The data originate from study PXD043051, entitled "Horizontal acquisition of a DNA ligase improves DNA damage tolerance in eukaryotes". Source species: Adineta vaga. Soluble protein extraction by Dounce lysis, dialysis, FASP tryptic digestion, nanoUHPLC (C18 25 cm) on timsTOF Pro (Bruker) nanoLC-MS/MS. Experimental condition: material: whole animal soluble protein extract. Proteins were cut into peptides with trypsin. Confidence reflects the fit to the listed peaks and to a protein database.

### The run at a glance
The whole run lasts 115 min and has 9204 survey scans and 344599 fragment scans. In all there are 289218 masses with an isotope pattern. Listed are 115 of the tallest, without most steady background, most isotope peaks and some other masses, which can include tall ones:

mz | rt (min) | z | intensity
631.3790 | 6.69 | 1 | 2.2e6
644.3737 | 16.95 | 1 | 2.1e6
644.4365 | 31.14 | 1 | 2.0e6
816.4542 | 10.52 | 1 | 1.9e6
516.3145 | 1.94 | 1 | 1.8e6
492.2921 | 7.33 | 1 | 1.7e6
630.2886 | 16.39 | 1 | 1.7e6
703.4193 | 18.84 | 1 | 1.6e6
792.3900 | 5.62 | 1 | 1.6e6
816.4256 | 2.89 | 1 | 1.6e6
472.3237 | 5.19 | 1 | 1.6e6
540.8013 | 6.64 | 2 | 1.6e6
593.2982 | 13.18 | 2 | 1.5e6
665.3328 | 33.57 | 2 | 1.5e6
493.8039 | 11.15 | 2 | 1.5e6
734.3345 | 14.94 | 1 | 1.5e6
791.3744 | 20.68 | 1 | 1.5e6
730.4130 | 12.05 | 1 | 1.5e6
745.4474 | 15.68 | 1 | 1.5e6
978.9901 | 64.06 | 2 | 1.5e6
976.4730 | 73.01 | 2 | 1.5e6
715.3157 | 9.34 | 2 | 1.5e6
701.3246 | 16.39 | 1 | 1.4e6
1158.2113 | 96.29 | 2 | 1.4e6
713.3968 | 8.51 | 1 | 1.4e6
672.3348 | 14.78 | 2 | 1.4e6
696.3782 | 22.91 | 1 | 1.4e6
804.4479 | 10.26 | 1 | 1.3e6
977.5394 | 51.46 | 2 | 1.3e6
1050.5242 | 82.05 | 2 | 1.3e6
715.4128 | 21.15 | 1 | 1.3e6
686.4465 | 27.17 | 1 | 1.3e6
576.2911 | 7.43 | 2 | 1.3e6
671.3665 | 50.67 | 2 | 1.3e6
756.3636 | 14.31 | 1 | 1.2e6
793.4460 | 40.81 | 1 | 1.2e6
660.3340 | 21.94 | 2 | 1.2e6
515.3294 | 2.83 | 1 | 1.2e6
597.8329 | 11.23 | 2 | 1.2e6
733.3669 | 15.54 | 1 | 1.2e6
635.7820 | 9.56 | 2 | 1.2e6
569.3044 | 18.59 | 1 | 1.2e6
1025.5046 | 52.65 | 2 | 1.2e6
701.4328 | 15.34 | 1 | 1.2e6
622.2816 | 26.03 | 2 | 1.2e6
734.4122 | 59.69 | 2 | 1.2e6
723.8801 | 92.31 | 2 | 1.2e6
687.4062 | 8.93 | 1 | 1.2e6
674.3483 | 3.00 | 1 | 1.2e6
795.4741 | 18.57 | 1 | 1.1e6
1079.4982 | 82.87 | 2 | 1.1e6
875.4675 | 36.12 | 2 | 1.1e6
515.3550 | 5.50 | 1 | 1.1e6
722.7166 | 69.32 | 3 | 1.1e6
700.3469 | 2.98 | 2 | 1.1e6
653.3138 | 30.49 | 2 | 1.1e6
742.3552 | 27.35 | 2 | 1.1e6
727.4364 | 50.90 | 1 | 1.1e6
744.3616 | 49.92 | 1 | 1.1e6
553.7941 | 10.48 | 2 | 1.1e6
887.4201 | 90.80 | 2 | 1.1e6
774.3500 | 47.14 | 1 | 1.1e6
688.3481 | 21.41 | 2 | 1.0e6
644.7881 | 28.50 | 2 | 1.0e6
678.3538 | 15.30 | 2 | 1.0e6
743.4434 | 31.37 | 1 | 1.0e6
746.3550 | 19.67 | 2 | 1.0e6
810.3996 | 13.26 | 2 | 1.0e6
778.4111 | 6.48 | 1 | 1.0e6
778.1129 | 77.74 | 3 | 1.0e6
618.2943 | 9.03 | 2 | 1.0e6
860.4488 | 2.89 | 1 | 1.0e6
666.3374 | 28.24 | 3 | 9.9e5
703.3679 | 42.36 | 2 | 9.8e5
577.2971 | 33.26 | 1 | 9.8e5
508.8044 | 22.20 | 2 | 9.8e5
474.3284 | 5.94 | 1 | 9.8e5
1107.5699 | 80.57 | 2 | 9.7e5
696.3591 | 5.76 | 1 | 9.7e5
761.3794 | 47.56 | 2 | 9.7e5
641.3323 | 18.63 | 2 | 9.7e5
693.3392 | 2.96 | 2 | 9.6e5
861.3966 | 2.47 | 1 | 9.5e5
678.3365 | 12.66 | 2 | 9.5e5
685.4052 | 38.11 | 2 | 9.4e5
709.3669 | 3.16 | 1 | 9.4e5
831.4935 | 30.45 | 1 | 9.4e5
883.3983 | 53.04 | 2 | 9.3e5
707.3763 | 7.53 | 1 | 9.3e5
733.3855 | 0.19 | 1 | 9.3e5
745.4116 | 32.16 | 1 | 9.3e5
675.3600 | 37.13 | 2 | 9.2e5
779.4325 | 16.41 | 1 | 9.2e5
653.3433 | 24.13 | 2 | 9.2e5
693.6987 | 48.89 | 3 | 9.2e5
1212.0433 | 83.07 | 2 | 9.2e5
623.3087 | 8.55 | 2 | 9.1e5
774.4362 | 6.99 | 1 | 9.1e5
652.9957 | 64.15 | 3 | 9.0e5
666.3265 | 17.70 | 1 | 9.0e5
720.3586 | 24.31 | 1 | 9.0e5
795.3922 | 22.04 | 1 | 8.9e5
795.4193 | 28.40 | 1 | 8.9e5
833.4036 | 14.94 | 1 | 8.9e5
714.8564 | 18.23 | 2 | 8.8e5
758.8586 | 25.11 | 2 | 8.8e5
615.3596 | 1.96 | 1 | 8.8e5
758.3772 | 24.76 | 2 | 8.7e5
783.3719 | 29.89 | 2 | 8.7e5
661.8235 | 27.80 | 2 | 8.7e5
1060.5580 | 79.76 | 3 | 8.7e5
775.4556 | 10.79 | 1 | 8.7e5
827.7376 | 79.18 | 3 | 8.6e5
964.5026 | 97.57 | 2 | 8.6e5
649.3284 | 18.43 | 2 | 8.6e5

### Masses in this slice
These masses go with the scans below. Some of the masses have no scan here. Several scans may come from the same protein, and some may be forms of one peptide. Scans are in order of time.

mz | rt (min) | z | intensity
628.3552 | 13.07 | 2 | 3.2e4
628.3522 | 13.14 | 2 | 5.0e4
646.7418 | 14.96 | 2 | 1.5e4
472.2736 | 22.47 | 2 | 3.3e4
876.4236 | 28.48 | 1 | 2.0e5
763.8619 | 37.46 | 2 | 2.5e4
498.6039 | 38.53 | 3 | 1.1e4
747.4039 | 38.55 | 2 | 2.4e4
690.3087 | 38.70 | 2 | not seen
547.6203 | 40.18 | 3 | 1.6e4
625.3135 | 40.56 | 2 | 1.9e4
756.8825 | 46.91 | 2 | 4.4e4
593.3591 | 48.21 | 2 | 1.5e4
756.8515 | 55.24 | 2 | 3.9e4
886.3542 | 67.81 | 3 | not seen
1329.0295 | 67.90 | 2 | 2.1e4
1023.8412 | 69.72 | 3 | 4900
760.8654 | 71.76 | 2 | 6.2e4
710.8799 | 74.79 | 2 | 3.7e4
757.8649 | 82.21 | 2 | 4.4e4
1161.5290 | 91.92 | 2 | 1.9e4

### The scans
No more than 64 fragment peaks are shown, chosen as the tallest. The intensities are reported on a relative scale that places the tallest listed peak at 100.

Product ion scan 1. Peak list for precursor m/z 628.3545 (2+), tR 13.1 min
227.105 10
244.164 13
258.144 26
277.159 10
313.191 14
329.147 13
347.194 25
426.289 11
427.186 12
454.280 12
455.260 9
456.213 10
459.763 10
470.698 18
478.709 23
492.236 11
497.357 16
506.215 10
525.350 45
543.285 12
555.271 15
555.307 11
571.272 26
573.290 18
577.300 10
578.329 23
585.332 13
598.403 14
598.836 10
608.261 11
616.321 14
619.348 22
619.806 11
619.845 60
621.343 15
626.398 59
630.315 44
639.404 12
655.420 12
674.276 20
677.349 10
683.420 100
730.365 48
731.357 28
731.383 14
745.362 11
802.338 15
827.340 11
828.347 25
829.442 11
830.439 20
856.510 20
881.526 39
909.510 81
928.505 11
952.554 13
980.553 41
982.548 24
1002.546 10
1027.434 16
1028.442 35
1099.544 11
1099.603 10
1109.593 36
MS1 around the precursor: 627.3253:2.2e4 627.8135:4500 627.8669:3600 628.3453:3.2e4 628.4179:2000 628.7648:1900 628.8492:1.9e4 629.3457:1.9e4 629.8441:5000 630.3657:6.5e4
Fragment matches: 347.194: y3 +AEK; 573.290: y5 +PE; 630.315: y6 +G; 731.357: y7 +T; 830.439: y8 +V; 1099.603: y11 +VVA; 426.289: b4; 525.350: b5 +V; 626.398: b6 +T; 683.420: b7 +G; 909.510: b9 +PE; 455.260: b9++; 980.553: b10 +A; 1109.593: b11 +E; 555.307: b11++; 258.144: y2-H2O; 555.271: y5-H2O; 497.357: a5; 598.403: a6; 881.526: a9; 952.554: a10; 619.348: parent-H2O++; 619.845: parent-NH3++; 427.186: PEAE internal
Best match: RVVAVTGPEAEK
Assignment confidence: 99%

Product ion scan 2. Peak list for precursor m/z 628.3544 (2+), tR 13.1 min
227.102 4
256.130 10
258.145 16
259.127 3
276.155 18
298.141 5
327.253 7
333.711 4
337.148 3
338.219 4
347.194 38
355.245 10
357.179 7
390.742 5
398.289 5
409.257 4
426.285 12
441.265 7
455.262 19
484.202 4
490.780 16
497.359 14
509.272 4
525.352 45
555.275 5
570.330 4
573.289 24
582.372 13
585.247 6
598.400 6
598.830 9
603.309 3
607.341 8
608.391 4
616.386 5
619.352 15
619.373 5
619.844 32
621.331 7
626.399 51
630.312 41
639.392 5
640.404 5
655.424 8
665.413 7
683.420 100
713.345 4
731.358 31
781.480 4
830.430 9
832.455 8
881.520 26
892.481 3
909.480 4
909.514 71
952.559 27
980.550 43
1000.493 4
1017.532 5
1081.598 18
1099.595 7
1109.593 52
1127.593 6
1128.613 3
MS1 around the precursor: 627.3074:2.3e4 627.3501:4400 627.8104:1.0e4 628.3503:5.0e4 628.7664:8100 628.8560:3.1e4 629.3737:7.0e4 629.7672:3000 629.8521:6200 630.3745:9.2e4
The same precursor as scan 1 and at about the same time. The peaks in common include scan 1's b10, b11, y3, y5, y6, y7, y8 and y11.
Fragment matches: 276.155: y2 +EK; 347.194: y3 +A; 573.289: y5 +PE; 630.312: y6 +G; 731.358: y7 +T; 830.430: y8 +V; 1099.595: y11 +VVA; 355.245: b3 +RVV; 426.285: b4 +A; 525.352: b5 +V; 626.399: b6 +T; 683.420: b7 +G; 390.742: b8++ +P; 909.514: b9 +E; 455.262: b9++; 980.550: b10 +A; 490.780: b10++; 1109.593: b11 +E; 258.145: y2-H2O; 259.127: y2-NH3; 555.275: y5-H2O; 713.345: y7-H2O; 357.179: y7-H2O++; 1081.598: y11-H2O; 338.219: b3-NH3; 409.257: b4-NH3; 608.391: b6-H2O; 665.413: b7-H2O; 892.481: b9-NH3; 327.253: a3; 398.289: a4; 497.359: a5; 598.400: a6; 655.424: a7; 881.520: a9; 952.559: a10; 619.352: parent-H2O++; 619.844: parent-NH3++; 227.102: PE internal; 256.130: TGP internal; 298.141: PEA internal
Best match: RVVAVTGPEAEK
Assignment confidence: 99%

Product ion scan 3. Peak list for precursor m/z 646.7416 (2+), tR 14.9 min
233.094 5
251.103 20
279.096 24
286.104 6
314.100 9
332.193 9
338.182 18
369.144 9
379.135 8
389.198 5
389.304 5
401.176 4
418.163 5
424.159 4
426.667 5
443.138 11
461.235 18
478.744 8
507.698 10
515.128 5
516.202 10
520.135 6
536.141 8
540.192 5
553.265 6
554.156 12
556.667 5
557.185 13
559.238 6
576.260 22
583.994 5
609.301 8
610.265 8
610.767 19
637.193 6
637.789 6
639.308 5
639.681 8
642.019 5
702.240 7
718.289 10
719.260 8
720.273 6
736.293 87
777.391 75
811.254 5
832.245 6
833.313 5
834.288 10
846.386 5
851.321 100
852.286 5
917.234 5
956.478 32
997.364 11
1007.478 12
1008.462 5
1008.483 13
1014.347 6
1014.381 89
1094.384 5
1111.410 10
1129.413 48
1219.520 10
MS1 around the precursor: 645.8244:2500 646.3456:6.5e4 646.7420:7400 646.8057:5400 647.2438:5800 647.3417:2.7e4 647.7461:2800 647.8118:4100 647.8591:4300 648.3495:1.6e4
Fragment matches: 332.193: y3 +QGK; 461.235: y4 +E; 576.260: y5 +D; 736.293: y6 +C(+57.02); 851.321: y7 +D; 1014.381: y8 +Y; 507.698: y8++; 1129.413: y9 +D; 279.096: b2 +YD; 557.185: b4 +YD; 832.245: b6 +C(+57.02)D; 559.238: y5-NH3; 718.289: y6-H2O; 719.260: y6-NH3; 833.313: y7-H2O; 834.288: y7-NH3; 997.364: y8-NH3; 1111.410: y9-H2O; 251.103: a2; 520.135: DC(+57.02)DE internal; 554.156: DYDC(+57.02) internal
Best match: YDYDC(+57.02)DEQGK
Assignment confidence: 99%

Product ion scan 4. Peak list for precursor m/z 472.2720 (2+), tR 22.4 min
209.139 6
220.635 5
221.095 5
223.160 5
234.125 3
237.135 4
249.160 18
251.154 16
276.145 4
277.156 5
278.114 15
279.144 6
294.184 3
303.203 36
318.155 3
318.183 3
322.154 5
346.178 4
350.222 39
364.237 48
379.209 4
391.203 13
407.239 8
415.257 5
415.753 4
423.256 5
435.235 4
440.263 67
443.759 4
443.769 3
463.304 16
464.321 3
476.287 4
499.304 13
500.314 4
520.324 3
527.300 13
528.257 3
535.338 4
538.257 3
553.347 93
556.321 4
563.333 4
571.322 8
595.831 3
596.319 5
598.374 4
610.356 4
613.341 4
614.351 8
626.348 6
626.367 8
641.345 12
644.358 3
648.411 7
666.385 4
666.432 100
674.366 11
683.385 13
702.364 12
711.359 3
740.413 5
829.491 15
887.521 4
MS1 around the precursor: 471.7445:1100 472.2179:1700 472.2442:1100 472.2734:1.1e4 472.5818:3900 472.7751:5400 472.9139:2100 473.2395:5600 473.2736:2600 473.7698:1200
Fragment matches: 303.203: y3 +VGK; 440.263: y4 +H; 220.635: y4++; 553.347: y5 +L; 666.432: y6 +I; 829.491: y7 +Y; 415.257: y7++; 443.759: y8++ +G; 278.114: b3 +GGY; 391.203: b4 +I; 641.345: b6 +LH; 740.413: b7 +V; 209.139: HV-CO internal; 221.095: GY internal; 237.135: HV internal; 249.160: YI-CO internal; 251.154: LH internal; 277.156: YI internal; 350.222: LHV internal; 364.237: ILH internal; 407.239: LHVG internal; 463.304: ILHV internal; 527.300: YILH internal
Best match: GGYILHVGK
Assignment confidence: 99%

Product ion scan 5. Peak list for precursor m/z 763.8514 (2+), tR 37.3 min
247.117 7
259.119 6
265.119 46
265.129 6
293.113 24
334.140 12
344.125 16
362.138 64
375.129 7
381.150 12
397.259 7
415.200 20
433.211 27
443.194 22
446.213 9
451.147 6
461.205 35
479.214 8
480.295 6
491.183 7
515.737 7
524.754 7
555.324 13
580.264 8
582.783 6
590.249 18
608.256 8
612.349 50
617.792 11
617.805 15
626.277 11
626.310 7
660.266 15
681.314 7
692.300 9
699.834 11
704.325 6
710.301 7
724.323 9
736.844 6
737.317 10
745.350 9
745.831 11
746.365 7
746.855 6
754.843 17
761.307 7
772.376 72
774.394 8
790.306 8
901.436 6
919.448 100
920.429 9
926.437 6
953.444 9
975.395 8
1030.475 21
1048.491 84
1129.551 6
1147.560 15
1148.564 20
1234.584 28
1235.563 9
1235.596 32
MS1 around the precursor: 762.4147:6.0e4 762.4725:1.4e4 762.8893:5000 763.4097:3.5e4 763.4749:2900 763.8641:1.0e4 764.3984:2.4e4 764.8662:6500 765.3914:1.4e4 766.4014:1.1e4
Fragment matches: 397.259: y3 +HLK; 555.324: y5 +GT; 612.349: y6 +G; 772.376: y7 +C(+57.02); 919.448: y8 +F; 1048.491: y9 +E; 524.754: y9++; 1147.560: y10 +V; 1234.584: y11 +S; 617.792: y11++; 293.113: b2 +EY; 479.214: b4 +SV; 608.256: b5 +E; 480.295: y4-H2O; 901.436: y8-H2O; 1030.475: y9-H2O; 515.737: y9-H2O++; 1129.551: y10-H2O; 362.138: b3-H2O; 461.205: b4-H2O; 590.249: b5-H2O; 737.317: b6-H2O; 265.119: a2; 580.264: a5; 754.843: parent-H2O++; 1148.564: y10 isotope; 1235.596: y11 isotope
Best match: EYSVEFC(+57.02)GGTHLK
Assignment confidence: 99%

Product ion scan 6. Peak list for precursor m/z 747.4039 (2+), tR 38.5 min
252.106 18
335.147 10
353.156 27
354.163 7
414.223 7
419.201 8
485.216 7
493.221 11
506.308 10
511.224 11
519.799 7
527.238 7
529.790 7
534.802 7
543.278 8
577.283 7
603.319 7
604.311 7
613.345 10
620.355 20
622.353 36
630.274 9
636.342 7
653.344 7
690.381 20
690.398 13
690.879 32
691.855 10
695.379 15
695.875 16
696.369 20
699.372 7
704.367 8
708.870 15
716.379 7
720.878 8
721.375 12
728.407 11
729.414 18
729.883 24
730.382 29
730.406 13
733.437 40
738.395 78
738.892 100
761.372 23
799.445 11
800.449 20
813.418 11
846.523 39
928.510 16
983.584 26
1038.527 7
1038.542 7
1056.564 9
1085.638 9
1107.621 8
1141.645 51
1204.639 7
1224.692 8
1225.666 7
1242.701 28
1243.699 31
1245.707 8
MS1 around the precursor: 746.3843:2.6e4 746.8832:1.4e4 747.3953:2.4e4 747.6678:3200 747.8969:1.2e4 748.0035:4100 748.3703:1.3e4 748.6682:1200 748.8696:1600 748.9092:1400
Fragment matches: 506.308: y4; 620.355: y5 +N; 733.437: y6 +L; 846.523: y7 +I; 983.584: y8 +H; 1141.645: y10 +GT; 1242.701: y11 +T; 690.381: y12++ +H; 252.106: b2 +NH; 353.156: b3 +T; 511.224: b5 +GT; 761.372: b7 +HI; 603.319: y5-NH3; 1224.692: y11-H2O; 1225.666: y11-NH3; 613.345: y11-NH3++; 335.147: b3-H2O; 493.221: b5-H2O; 630.274: b6-H2O; 738.395: parent-H2O++; 738.892: parent-NH3++; 690.879: y12++ isotope; 1243.699: y11 isotope
Best match: NHTGTHILNFALR
Assignment confidence: 99%

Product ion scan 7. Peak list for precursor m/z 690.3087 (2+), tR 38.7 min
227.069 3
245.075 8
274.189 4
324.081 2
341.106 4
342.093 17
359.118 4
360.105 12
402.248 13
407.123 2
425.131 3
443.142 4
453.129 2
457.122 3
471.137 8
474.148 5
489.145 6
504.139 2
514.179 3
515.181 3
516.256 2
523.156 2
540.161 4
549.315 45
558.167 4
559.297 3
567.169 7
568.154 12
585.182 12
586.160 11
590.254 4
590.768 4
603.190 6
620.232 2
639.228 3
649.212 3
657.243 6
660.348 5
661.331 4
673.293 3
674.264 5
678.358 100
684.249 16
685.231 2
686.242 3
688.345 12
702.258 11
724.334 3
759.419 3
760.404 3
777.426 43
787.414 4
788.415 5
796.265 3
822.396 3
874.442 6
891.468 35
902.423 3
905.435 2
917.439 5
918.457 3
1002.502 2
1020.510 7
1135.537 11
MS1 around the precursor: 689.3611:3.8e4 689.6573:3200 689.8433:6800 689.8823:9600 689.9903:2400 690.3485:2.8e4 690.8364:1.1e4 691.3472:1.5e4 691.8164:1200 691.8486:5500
Fragment matches: 274.189: y2 +VR; 402.248: y3 +Q; 549.315: y4 +F; 678.358: y5 +E; 777.426: y6 +V; 891.468: y7 +N; 1020.510: y8 +E; 1135.537: y9 +D; 245.075: b2 +ED; 360.105: b3 +D; 489.145: b4 +E; 603.190: b5 +N; 702.258: b6 +V; 660.348: y5-H2O; 661.331: y5-NH3; 759.419: y6-H2O; 760.404: y6-NH3; 874.442: y7-NH3; 1002.502: y8-H2O; 227.069: b2-H2O; 342.093: b3-H2O; 471.137: b4-H2O; 585.182: b5-H2O; 586.160: b5-NH3; 684.249: b6-H2O; 685.231: b6-NH3; 674.264: a6; 359.118: DEN internal; 474.148: DDEN internal
Best match: EDDENVEFQVR
Assignment confidence: 99%

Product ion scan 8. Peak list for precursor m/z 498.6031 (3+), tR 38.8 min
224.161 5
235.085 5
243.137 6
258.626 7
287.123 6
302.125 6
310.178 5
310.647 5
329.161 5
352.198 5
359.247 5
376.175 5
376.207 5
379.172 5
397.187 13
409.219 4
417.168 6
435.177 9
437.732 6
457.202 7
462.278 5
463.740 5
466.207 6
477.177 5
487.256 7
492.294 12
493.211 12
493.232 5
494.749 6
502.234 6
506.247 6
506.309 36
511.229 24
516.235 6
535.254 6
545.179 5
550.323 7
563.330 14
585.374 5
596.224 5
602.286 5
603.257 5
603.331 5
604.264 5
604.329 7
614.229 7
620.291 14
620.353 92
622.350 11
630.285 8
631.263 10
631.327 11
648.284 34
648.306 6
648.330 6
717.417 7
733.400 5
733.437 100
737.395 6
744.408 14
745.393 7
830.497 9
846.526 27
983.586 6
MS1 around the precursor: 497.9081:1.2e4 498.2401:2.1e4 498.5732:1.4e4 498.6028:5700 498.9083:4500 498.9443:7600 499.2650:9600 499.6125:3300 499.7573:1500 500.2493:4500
Same neutral mass as scan 6, in a different charge state and at about the same time. Recurring here: that scan's b5, y4, y5, y6, y7 and y8.
Fragment matches: 359.247: y3 +ALR; 506.309: y4 +F; 620.353: y5 +N; 733.437: y6 +L; 846.526: y7 +I; 983.586: y8 +H; 492.294: y8++; 511.229: b5; 648.284: b6 +H; 437.732: b8++ +IL; 494.749: b9++ +N; 603.331: y5-NH3; 235.085: b2-NH3; 493.211: b5-H2O; 630.285: b6-H2O; 631.263: b6-NH3; 620.291: a6; 352.198: THI internal; 397.187: HTGT internal; 409.219: GTHI internal
Best match: NHTGTHILNFALR
Assignment confidence: 99%

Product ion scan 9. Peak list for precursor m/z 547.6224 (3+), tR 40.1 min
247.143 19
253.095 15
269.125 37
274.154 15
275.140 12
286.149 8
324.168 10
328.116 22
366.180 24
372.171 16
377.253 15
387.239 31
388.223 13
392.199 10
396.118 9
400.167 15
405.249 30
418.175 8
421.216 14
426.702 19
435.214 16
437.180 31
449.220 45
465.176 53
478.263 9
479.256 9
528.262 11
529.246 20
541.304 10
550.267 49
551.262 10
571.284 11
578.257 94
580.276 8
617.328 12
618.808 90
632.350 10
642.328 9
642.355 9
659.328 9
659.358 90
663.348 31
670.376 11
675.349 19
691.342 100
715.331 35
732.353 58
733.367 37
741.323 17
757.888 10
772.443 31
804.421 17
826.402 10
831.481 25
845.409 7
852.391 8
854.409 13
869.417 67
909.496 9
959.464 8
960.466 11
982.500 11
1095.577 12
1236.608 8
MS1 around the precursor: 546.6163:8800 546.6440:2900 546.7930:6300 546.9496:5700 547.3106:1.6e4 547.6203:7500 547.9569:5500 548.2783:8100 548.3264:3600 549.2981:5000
Fragment matches: 392.199: y3 +NMK; 449.220: y4 +G; 659.358: y6 +IP; 772.443: y7 +I; 909.496: y8 +H; 1236.608: y11 +PDD; 618.808: y11++; 675.349: y12++ +L; 405.249: b3 +KYL; 617.328: b5 +PD; 732.353: b6 +D; 869.417: b7 +H; 435.214: b7++; 982.500: b8 +I; 1095.577: b9 +I; 529.246: y5-NH3; 642.328: y6-NH3; 274.154: b2-H2O; 275.140: b2-NH3; 387.239: b3-H2O; 388.223: b3-NH3; 715.331: b6-NH3; 852.391: b7-NH3; 426.702: b7-NH3++; 377.253: a3; 253.095: DH internal; 269.125: PGN internal; 328.116: PDD internal; 366.180: DHI internal; 400.167: PGNM internal; 465.176: PDDH internal; 578.257: PDDHI internal; 691.342: PDDHII internal
Best match: KYLPDDHIIPGNMK
Assignment confidence: 99%

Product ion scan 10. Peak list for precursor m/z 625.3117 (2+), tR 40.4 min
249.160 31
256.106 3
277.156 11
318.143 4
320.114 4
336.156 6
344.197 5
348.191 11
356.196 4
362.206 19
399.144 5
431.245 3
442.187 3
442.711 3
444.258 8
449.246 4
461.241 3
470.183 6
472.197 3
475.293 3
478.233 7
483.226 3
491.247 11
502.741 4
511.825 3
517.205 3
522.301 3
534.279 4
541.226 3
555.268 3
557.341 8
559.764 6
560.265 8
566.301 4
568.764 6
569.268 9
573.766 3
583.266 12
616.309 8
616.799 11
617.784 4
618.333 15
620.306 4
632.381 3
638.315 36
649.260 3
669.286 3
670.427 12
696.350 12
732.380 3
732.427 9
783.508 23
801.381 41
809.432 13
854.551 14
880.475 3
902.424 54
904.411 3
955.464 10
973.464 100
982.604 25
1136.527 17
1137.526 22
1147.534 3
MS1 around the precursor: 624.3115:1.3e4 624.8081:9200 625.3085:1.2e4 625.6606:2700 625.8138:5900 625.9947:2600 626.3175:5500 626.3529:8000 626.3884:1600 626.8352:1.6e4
Fragment matches: 362.206: y4; 491.247: y5 +E; 638.315: y6 +F; 801.381: y7 +Y; 902.424: y8 +T; 973.464: y9 +A; 1136.527: y10 +Y; 568.764: y10++; 277.156: b2 +LY; 348.191: b3 +A; 449.246: b4 +T; 344.197: y4-H2O; 620.306: y6-H2O; 442.711: y8-H2O++; 955.464: y9-H2O; 478.233: y9-H2O++; 559.764: y10-H2O++; 249.160: a2; 616.309: parent-H2O++; 616.799: parent-NH3++; 318.143: YAT-H2O internal; 336.156: YAT internal; 483.226: ATYF internal; 541.226: TYFE internal; 560.265: y10-H2O++ isotope; 1137.526: y10 isotope
Best match: LYATYFEGSAK
Assignment confidence: 99%

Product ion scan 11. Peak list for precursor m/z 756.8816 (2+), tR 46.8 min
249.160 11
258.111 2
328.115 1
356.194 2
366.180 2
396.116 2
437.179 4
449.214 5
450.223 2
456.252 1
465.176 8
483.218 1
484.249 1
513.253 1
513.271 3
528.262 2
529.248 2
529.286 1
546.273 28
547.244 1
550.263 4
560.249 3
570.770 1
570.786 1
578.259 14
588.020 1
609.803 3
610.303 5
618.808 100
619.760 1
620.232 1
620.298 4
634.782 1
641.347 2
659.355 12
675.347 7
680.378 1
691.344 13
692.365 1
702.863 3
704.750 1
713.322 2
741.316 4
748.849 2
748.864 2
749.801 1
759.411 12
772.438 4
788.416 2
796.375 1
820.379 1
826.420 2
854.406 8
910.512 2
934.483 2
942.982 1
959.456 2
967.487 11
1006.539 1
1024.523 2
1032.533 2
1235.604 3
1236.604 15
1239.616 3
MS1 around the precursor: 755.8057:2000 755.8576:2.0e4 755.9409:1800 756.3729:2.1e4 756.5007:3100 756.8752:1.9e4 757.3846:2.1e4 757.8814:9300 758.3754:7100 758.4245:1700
Against scan 9, the neutral mass is about 128.10 Da lighter. The peaks in common include that scan's y4, y6, y7, y11, y11++ and y12++. Shifted by that mass: scan 9's b7 to 741.316 (b6 here), b8 to 854.406 (b7 here), b9 to 967.487 (b8 here).
Fragment matches: 449.214: y4; 546.273: y5 +P; 659.355: y6 +I; 772.438: y7 +I; 1024.523: y9 +DH; 1236.604: y11 +PD; 618.808: y11++; 675.347: y12++ +L; 741.316: b6; 854.406: b7 +I; 967.487: b8 +I; 484.249: b8++; 1235.604: b11 +PGN; 529.248: y5-NH3; 356.194: b3-H2O; 249.160: a2; 713.322: a6; 328.115: PDD internal; 366.180: DHI internal; 465.176: PDDH internal; 578.259: PDDHI internal; 691.344: PDDHII internal
Best match: YLPDDHIIPGNMK
Assignment confidence: 99%

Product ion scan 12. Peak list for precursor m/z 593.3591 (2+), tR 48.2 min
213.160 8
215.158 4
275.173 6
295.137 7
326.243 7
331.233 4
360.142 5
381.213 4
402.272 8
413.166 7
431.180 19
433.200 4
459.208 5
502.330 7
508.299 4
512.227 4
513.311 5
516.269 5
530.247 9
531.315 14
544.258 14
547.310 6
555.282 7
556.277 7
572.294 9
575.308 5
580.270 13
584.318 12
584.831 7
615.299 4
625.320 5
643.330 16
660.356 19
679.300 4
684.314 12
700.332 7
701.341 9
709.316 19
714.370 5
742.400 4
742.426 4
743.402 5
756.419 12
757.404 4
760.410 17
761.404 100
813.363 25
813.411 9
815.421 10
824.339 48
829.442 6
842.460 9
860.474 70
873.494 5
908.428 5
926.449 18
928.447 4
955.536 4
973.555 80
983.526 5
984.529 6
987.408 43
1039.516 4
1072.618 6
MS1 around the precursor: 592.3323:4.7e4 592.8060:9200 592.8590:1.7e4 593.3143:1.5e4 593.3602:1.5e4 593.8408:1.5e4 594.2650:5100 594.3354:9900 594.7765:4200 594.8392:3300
Fragment matches: 331.233: y3 +IAK; 402.272: y4 +A; 531.315: y5 +E; 660.356: y6 +E; 761.404: y7 +T; 860.474: y8 +V; 973.555: y9 +I; 1072.618: y10 +V; 213.160: b2 +LV; 326.243: b3 +I; 643.330: y6-NH3; 743.402: y7-H2O; 842.460: y8-H2O; 360.142: TEE internal; 431.180: TEEA internal; 459.208: VTEE internal
Best match: LVIVTEEAIAK
Assignment confidence: 99%

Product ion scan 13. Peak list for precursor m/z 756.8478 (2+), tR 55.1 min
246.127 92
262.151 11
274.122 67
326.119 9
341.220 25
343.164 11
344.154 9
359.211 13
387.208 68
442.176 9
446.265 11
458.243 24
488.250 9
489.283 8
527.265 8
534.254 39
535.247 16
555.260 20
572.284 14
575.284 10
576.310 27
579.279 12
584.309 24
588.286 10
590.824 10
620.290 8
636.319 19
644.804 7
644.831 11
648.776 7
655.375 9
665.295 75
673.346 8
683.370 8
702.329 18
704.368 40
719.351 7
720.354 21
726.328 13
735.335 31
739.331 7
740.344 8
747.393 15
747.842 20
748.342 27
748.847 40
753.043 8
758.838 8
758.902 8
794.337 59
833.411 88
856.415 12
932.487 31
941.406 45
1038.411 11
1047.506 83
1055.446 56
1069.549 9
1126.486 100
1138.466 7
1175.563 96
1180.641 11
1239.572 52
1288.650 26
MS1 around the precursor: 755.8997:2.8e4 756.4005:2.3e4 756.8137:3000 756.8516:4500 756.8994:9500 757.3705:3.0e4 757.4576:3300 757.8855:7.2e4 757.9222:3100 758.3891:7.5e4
Fragment matches: 534.254: y5; 665.295: y6 +M; 794.337: y7 +E; 941.406: y8 +F; 1055.446: y9 +N; 1126.486: y10 +A; 1239.572: y11 +I; 620.290: y11++; 274.122: b2 +C(+57.02)L; 387.208: b3 +I; 458.243: b4 +A; 572.284: b5 +N; 719.351: b6 +F; 1038.411: y9-NH3; 555.260: b5-NH3; 702.329: b6-NH3; 246.127: a2; 359.211: a3; 747.842: parent-H2O++; 748.342: parent-NH3++; 748.847: parent-NH3++ isotope
Best match: C(+57.02)LIANFEMGNDTK
Assignment confidence: 99%

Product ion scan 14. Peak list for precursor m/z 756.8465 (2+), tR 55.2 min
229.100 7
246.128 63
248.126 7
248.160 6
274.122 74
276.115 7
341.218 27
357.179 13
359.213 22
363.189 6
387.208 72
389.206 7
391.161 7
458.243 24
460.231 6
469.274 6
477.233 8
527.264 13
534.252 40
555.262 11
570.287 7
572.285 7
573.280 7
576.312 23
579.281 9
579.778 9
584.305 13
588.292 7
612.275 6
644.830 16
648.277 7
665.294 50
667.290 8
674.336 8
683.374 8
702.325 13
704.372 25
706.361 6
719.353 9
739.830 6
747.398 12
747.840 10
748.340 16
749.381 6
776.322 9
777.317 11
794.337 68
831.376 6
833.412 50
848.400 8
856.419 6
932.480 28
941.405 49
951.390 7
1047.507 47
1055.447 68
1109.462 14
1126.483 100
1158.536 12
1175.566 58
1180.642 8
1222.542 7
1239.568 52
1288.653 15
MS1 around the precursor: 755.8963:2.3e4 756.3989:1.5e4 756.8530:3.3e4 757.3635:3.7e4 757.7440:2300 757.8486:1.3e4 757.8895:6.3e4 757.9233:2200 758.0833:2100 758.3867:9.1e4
Same precursor as scan 13 and at about the same time. Recurring here: scan 13's b6, y5, y6, y7, y8, y9, y10 and y11.
Fragment matches: 248.160: y2 +TK; 363.189: y3 +D; 477.233: y4 +N; 534.252: y5 +G; 665.294: y6 +M; 794.337: y7 +E; 941.405: y8 +F; 1055.447: y9 +N; 1126.483: y10 +A; 1239.568: y11 +I; 274.122: b2 +C(+57.02)L; 387.208: b3 +I; 458.243: b4 +A; 572.285: b5 +N; 719.353: b6 +F; 848.400: b7 +E; 776.322: y7-H2O; 777.317: y7-NH3; 1109.462: y10-NH3; 1222.542: y11-NH3; 555.262: b5-NH3; 702.325: b6-NH3; 831.376: b7-NH3; 246.128: a2; 359.213: a3; 747.840: parent-H2O++; 748.340: parent-NH3++; 391.161: NFE internal
Best match: C(+57.02)LIANFEMGNDTK
Assignment confidence: 99%

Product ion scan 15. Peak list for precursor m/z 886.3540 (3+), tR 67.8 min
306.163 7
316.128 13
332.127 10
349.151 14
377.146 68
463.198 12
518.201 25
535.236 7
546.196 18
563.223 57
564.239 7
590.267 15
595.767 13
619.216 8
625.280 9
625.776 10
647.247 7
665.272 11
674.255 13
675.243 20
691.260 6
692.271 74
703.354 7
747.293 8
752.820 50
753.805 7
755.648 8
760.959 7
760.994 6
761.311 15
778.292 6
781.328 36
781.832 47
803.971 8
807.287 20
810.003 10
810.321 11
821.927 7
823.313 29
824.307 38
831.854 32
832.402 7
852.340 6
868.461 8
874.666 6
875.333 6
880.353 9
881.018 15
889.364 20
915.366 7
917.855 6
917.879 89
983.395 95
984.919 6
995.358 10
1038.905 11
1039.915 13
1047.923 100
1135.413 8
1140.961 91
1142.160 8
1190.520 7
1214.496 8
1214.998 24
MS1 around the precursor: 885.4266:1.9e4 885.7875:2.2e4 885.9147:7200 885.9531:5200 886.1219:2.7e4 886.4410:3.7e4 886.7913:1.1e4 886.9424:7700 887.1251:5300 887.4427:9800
Fragment matches: 590.267: y4; 703.354: y5 +I; 832.402: y6 +E; 1190.520: y9 +PC(+57.02)T; 595.767: y9++; 752.820: y12++ +PC(+57.02)G; 781.328: y13++ +G; 831.854: y14++ +T; 889.364: y15++ +D; 917.879: y16++ +G; 983.395: y17++ +M; 1047.923: y18++ +E; 1140.961: y19++ +W; 1214.496: y20++ +F; 810.003: y20+++; 377.146: b3 +DNF; 563.223: b4 +W; 692.271: b5 +E; 823.313: b6 +M; 995.358: b8 +GD; 1038.905: y18-H2O++; 546.196: b4-NH3; 674.255: b5-H2O; 675.243: b5-NH3; 1135.413: b10-H2O; 349.151: a3; 880.353: parent-H2O+++; 316.128: WE internal; 463.198: FWE internal; 781.832: y13++ isotope
Best match: DNFWEMGDTGPC(+57.02)GPC(+57.02)TEIHYDR
Assignment confidence: 99%

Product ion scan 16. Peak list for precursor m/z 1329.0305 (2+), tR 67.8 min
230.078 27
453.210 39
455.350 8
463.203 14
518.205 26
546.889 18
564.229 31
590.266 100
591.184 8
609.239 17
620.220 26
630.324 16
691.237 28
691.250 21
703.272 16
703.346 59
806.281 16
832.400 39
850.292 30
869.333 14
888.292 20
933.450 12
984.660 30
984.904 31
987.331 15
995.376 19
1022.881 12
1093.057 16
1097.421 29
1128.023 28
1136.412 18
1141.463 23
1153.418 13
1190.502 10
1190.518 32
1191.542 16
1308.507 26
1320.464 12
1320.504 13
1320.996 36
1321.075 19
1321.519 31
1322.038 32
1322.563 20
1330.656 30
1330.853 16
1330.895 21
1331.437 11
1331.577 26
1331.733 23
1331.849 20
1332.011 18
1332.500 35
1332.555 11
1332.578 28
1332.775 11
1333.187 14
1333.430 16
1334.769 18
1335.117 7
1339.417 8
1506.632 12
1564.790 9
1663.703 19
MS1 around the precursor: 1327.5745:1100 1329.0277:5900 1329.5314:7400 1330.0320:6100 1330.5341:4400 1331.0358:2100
Same neutral mass as scan 15, in a different charge state and at about the same time. The peaks in common include that scan's b8, y4, y5, y6 and y9.
Fragment matches: 453.210: y3 +YDR; 590.266: y4 +H; 703.346: y5 +I; 832.400: y6 +E; 933.450: y7 +T; 1190.518: y9 +PC(+57.02); 230.078: b2 +DN; 995.376: b8; 1153.418: b10 +TG; 806.281: b6-NH3; 1136.412: b10-NH3; 1320.504: parent-NH3++; 1320.996: parent-NH3++ isotope
Best match: DNFWEMGDTGPC(+57.02)GPC(+57.02)TEIHYDR
Assignment confidence: 90%

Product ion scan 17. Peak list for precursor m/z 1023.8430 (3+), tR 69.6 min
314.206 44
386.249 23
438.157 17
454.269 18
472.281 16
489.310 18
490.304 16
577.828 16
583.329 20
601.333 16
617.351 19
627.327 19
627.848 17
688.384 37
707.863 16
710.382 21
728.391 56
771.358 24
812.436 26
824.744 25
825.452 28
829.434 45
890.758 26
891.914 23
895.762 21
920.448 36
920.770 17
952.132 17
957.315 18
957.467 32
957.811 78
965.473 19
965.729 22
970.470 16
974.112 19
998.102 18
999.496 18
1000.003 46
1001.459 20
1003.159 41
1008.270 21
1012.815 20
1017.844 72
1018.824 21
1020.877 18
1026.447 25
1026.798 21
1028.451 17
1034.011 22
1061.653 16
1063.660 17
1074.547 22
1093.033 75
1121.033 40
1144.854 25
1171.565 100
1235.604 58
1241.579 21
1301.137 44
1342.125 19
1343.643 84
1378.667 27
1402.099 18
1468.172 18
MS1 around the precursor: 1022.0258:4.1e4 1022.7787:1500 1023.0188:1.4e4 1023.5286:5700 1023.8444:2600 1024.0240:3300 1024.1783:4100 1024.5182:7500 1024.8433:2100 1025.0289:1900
Fragment matches: 617.351: y5; 688.384: y6 +A; 825.452: y7 +H; 999.496: y17++; 1121.033: y20++ +GGE; 1171.565: y21++ +T; 1235.604: y22++ +Q; 1378.667: y25++ +ASQ; 314.206: b3 +SLI; 472.281: b5 +AS; 728.391: b7 +QQ; 829.434: b8 +T; 454.269: b5-H2O; 710.382: b7-H2O; 1017.844: parent-H2O+++
Best match: SLIASQQTGGEQTQVQC(+57.02)TLDVHAIN(+0.98)ELK
Assignment confidence: 85%
Other possibilities: something else (prob. 15%)

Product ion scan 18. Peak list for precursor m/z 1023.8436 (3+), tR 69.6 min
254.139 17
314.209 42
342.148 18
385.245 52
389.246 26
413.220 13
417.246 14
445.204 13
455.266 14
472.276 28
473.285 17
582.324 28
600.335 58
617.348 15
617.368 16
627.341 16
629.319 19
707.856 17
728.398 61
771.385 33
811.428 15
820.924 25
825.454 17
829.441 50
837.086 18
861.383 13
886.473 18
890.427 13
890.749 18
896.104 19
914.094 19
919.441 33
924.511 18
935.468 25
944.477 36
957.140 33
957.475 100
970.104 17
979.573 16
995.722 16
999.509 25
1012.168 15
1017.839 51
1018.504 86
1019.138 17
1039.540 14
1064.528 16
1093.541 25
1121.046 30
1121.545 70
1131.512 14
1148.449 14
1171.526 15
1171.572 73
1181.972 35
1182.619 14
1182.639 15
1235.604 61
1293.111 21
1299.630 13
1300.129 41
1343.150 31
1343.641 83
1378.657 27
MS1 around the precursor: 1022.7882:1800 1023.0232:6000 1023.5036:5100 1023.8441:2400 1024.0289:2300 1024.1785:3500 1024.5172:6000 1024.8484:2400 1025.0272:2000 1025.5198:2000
Same precursor as scan 17 and at about the same time. Shared peaks include scan 17's b8, y5, y7, y17++, y20++, y21++, y22++ and y25++.
Fragment matches: 389.246: y3 +ELK; 617.348: y5 +IN(+0.98); 825.454: y7 +HA; 413.220: y7++; 924.511: y8 +V; 1039.540: y9 +D; 627.341: y11++ +TL; 771.385: y13++ +QC(+57.02); 820.924: y14++ +V; 935.468: y16++ +TQ; 999.509: y17++ +Q; 1121.046: y20++ +GGE; 1171.572: y21++ +T; 1235.604: y22++ +Q; 1299.630: y23++ +Q; 1343.150: y24++ +S; 1378.657: y25++ +A; 919.441: y25+++; 957.140: y26+++ +I; 314.209: b3 +SLI; 385.245: b4 +A; 472.276: b5 +S; 600.335: b6 +Q; 728.398: b7 +Q; 829.441: b8 +T; 886.473: b9 +G; 582.324: b6-H2O; 811.428: b8-H2O; 1017.839: parent-H2O+++; 445.204: SQQT internal; 957.475: y26+++ isotope; 1121.545: y20++ isotope; 1343.641: y24++ isotope
Best match: SLIASQQTGGEQTQVQC(+57.02)TLDVHAIN(+0.98)ELK
Assignment confidence: 95%

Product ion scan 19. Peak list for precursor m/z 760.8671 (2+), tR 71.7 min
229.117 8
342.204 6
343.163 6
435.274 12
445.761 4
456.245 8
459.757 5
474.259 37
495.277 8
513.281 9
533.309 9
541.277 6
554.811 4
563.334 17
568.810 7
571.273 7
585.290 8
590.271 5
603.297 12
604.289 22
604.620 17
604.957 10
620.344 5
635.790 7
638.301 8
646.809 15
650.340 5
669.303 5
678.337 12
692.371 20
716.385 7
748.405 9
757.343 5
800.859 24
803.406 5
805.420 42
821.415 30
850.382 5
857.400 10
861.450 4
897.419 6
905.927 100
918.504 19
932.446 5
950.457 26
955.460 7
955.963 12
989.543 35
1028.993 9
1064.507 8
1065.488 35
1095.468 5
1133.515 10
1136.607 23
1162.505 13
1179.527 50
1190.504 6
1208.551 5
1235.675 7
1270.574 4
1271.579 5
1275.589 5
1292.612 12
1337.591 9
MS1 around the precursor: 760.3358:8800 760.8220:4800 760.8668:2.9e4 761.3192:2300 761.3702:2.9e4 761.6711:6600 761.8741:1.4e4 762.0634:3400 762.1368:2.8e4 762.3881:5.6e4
Fragment matches: -
Best match: no reliable match

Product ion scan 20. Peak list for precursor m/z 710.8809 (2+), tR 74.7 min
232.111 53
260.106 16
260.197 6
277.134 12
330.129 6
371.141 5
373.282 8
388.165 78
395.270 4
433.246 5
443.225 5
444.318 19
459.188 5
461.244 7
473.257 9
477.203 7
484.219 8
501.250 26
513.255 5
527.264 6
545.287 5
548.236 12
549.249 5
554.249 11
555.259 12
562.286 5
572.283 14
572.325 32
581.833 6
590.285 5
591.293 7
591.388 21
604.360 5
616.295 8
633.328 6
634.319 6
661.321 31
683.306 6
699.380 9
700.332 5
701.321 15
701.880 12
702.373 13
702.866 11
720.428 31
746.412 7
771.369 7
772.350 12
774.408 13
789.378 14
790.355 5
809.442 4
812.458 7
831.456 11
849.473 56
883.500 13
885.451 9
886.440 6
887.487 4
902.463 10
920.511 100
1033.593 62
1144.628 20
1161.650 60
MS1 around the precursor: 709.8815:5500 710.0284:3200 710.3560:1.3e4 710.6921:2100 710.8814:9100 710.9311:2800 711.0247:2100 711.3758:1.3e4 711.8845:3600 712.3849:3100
Fragment matches: 260.197: y2 +LK; 373.282: y3 +L; 444.318: y4 +A; 591.388: y5 +F; 720.428: y6 +E; 849.473: y7 +E; 920.511: y8 +A; 1033.593: y9 +L; 1161.650: y10 +Q; 260.106: b2 +C(+57.02)V; 388.165: b3 +Q; 501.250: b4 +L; 572.283: b5 +A; 701.321: b6 +E; 831.456: y7-H2O; 1144.628: y10-NH3; 572.325: y10-H2O++; 371.141: b3-NH3; 484.219: b4-NH3; 555.259: b5-NH3; 232.111: a2; 473.257: a4; 701.880: parent-H2O++; 702.373: parent-NH3++; 330.129: AEE internal
Best match: C(+57.02)VQLAEEFALLK
Assignment confidence: 99%

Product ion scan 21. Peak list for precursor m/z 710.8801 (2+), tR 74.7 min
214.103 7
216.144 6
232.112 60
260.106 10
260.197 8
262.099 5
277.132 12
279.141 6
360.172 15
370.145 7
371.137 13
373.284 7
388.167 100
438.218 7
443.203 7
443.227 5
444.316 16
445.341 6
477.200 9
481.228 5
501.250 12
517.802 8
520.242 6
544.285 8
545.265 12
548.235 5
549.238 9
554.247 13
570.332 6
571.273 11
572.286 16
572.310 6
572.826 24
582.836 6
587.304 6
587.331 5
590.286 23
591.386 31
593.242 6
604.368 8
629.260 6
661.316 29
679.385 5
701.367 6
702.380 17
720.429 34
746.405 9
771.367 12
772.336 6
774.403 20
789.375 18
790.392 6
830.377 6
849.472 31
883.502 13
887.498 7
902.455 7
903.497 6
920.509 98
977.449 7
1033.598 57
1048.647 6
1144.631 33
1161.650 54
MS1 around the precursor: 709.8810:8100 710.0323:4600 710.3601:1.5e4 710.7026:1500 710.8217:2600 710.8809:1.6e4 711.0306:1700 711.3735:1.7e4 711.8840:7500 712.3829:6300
The same precursor as scan 20 and at about the same time. The peaks in common include scan 20's y3, y4, y5, y6, y7, y8, y9 and y10.
Fragment matches: 260.197: y2 +LK; 373.284: y3 +L; 444.316: y4 +A; 591.386: y5 +F; 720.429: y6 +E; 849.472: y7 +E; 920.509: y8 +A; 1033.598: y9 +L; 1161.650: y10 +Q; 260.106: b2 +C(+57.02)V; 388.167: b3 +Q; 501.250: b4 +L; 572.286: b5 +A; 830.377: b7 +EE; 977.449: b8 +F; 1144.631: y10-NH3; 371.137: b3-NH3; 232.112: a2; 360.172: a3; 477.200: AEEF internal
Best match: C(+57.02)VQLAEEFALLK
Assignment confidence: 99%

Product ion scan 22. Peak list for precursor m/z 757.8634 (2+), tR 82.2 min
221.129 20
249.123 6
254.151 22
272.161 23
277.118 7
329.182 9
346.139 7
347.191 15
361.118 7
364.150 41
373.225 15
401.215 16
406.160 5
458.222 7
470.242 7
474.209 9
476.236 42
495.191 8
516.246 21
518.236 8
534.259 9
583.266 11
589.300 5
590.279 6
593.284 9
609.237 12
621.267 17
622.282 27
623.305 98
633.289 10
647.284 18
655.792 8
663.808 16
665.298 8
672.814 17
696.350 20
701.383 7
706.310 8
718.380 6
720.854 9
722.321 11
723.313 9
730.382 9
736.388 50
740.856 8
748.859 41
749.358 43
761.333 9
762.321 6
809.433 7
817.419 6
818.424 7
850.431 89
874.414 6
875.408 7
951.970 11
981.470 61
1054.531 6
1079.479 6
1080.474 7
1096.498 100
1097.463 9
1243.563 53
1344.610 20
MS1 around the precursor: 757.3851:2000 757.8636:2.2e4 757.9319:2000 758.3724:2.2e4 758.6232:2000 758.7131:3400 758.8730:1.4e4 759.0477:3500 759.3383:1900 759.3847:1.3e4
Fragment matches: 347.191: y3 +EAK; 476.236: y4 +E; 623.305: y5 +F; 736.388: y6 +L; 850.431: y7 +N; 981.470: y8 +M; 1096.498: y9 +D; 1243.563: y10 +F; 622.282: y10++; 1344.610: y11 +T; 672.814: y11++; 272.161: b3 +GLT; 534.259: b5 +FD; 665.298: b6 +M; 329.182: y3-H2O; 458.222: y4-H2O; 718.380: y6-H2O; 1079.479: y9-NH3; 663.808: y11-H2O++; 254.151: b3-H2O; 401.215: b4-H2O; 516.246: b5-H2O; 647.284: b6-H2O; 761.333: b7-H2O; 762.321: b7-NH3; 874.414: b8-H2O; 875.408: b8-NH3; 748.859: parent-H2O++; 749.358: parent-NH3++; 221.129: TF-CO internal; 249.123: TF internal; 277.118: FE internal; 346.139: TFD-H2O internal; 361.118: DMN internal; 364.150: TFD internal; 406.160: FEE internal; 495.191: TFDM internal; 1080.474: y9-NH3 isotope
Best match: GLTFDMNLFEEAK
Assignment confidence: 99%

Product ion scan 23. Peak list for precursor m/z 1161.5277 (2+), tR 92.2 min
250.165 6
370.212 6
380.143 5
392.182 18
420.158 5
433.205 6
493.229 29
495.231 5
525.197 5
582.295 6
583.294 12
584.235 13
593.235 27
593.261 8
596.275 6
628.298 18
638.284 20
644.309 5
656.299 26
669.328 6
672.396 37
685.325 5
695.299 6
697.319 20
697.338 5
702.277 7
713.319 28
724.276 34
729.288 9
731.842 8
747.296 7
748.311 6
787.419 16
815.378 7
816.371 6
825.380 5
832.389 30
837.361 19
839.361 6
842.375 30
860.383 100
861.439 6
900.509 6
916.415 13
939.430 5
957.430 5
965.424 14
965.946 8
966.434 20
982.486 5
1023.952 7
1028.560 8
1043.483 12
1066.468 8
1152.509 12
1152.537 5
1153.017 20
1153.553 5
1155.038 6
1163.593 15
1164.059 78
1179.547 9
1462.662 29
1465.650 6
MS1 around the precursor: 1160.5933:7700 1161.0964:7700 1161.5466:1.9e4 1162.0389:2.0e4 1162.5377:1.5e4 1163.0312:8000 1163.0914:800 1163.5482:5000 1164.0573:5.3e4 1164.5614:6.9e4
Fragment matches: 433.205: y3 +EER; 593.235: y4 +C(+57.02); 724.276: y5 +M; 837.361: y6 +L; 965.424: y7 +Q; 1066.468: y8 +T; 1179.547: y9 +L; 1462.662: y12 +PAD; 731.842: y12++; 965.946: y16++; 392.182: b3 +LYD; 493.229: b4 +T; 656.299: b5 +Y; 713.319: b6 +G; 860.383: b7 +F; 957.430: b8 +P; 825.380: y14-NH3++; 638.284: b5-H2O; 695.299: b6-H2O; 842.375: b7-H2O; 939.430: b8-H2O; 628.298: a5; 685.325: a6; 832.389: a7; 1152.509: parent-H2O++; 1153.017: parent-NH3++; 380.143: YDT internal
Best match: LYDTYGFPADLTQLMC(+57.02)EER
Assignment confidence: 99%

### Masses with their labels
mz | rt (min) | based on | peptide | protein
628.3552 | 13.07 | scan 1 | RVVAVTGPEAEK | Alanine--tRNA ligase (A0A813WKD0)
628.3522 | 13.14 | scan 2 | RVVAVTGPEAEK | Alanine--tRNA ligase (A0A813WKD0)
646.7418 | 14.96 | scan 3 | YDYDC(+57.02)DEQGK | Alanine--tRNA ligase (A0A813WKD0)
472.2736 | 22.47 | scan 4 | GGYILHVGK | Alanine--tRNA ligase (A0A813WKD0)
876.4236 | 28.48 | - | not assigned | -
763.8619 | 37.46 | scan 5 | EYSVEFC(+57.02)GGTHLK | Alanine--tRNA ligase (A0A813WKD0)
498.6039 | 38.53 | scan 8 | NHTGTHILNFALR | Alanine--tRNA ligase (A0A813WKD0)
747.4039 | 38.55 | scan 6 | NHTGTHILNFALR | Alanine--tRNA ligase (A0A813WKD0)
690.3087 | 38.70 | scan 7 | EDDENVEFQVR | Alanine--tRNA ligase (A0A813WKD0)
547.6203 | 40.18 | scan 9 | KYLPDDHIIPGNMK | Alanine--tRNA ligase (A0A813WKD0)
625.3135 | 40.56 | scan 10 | LYATYFEGSAK | Alanine--tRNA ligase (A0A813WKD0)
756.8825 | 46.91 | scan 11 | YLPDDHIIPGNMK | Alanine--tRNA ligase (A0A813WKD0)
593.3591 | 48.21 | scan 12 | LVIVTEEAIAK | a variant or close relative of Alanine--tRNA ligase (A0A813WKD0)
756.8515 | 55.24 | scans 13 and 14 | C(+57.02)LIANFEMGNDTK | Alanine--tRNA ligase (A0A813WKD0)
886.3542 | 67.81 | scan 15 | DNFWEMGDTGPC(+57.02)GPC(+57.02)TEIHYDR | Alanine--tRNA ligase (A0A813WKD0)
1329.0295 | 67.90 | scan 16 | DNFWEMGDTGPC(+57.02)GPC(+57.02)TEIHYDR | Alanine--tRNA ligase (A0A813WKD0)
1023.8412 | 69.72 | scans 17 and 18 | SLIASQQTGGEQTQVQC(+57.02)TLDVHAIN(+0.98)ELK | Alanine--tRNA ligase (A0A813WKD0)
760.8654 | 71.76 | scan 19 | not assigned | -
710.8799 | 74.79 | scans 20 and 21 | C(+57.02)VQLAEEFALLK | Alanine--tRNA ligase (A0A813WKD0)
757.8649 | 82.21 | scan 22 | GLTFDMNLFEEAK | a variant or close relative of Alanine--tRNA ligase (A0A813WKD0)
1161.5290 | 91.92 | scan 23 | LYDTYGFPADLTQLMC(+57.02)EER | Alanine--tRNA ligase (A0A813WKD0)

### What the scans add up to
- Scans 1, 2, 3, 4, 5, 6, 7, 8, 9, 10, 11, 12, 13, 14, 15, 16, 17, 18, 20, 21, 22 and 23: 16 peptides of Alanine--tRNA ligase (EDS130_LOCUS7362, A0A813WKD0, Adineta ricciae) or of its close relatives.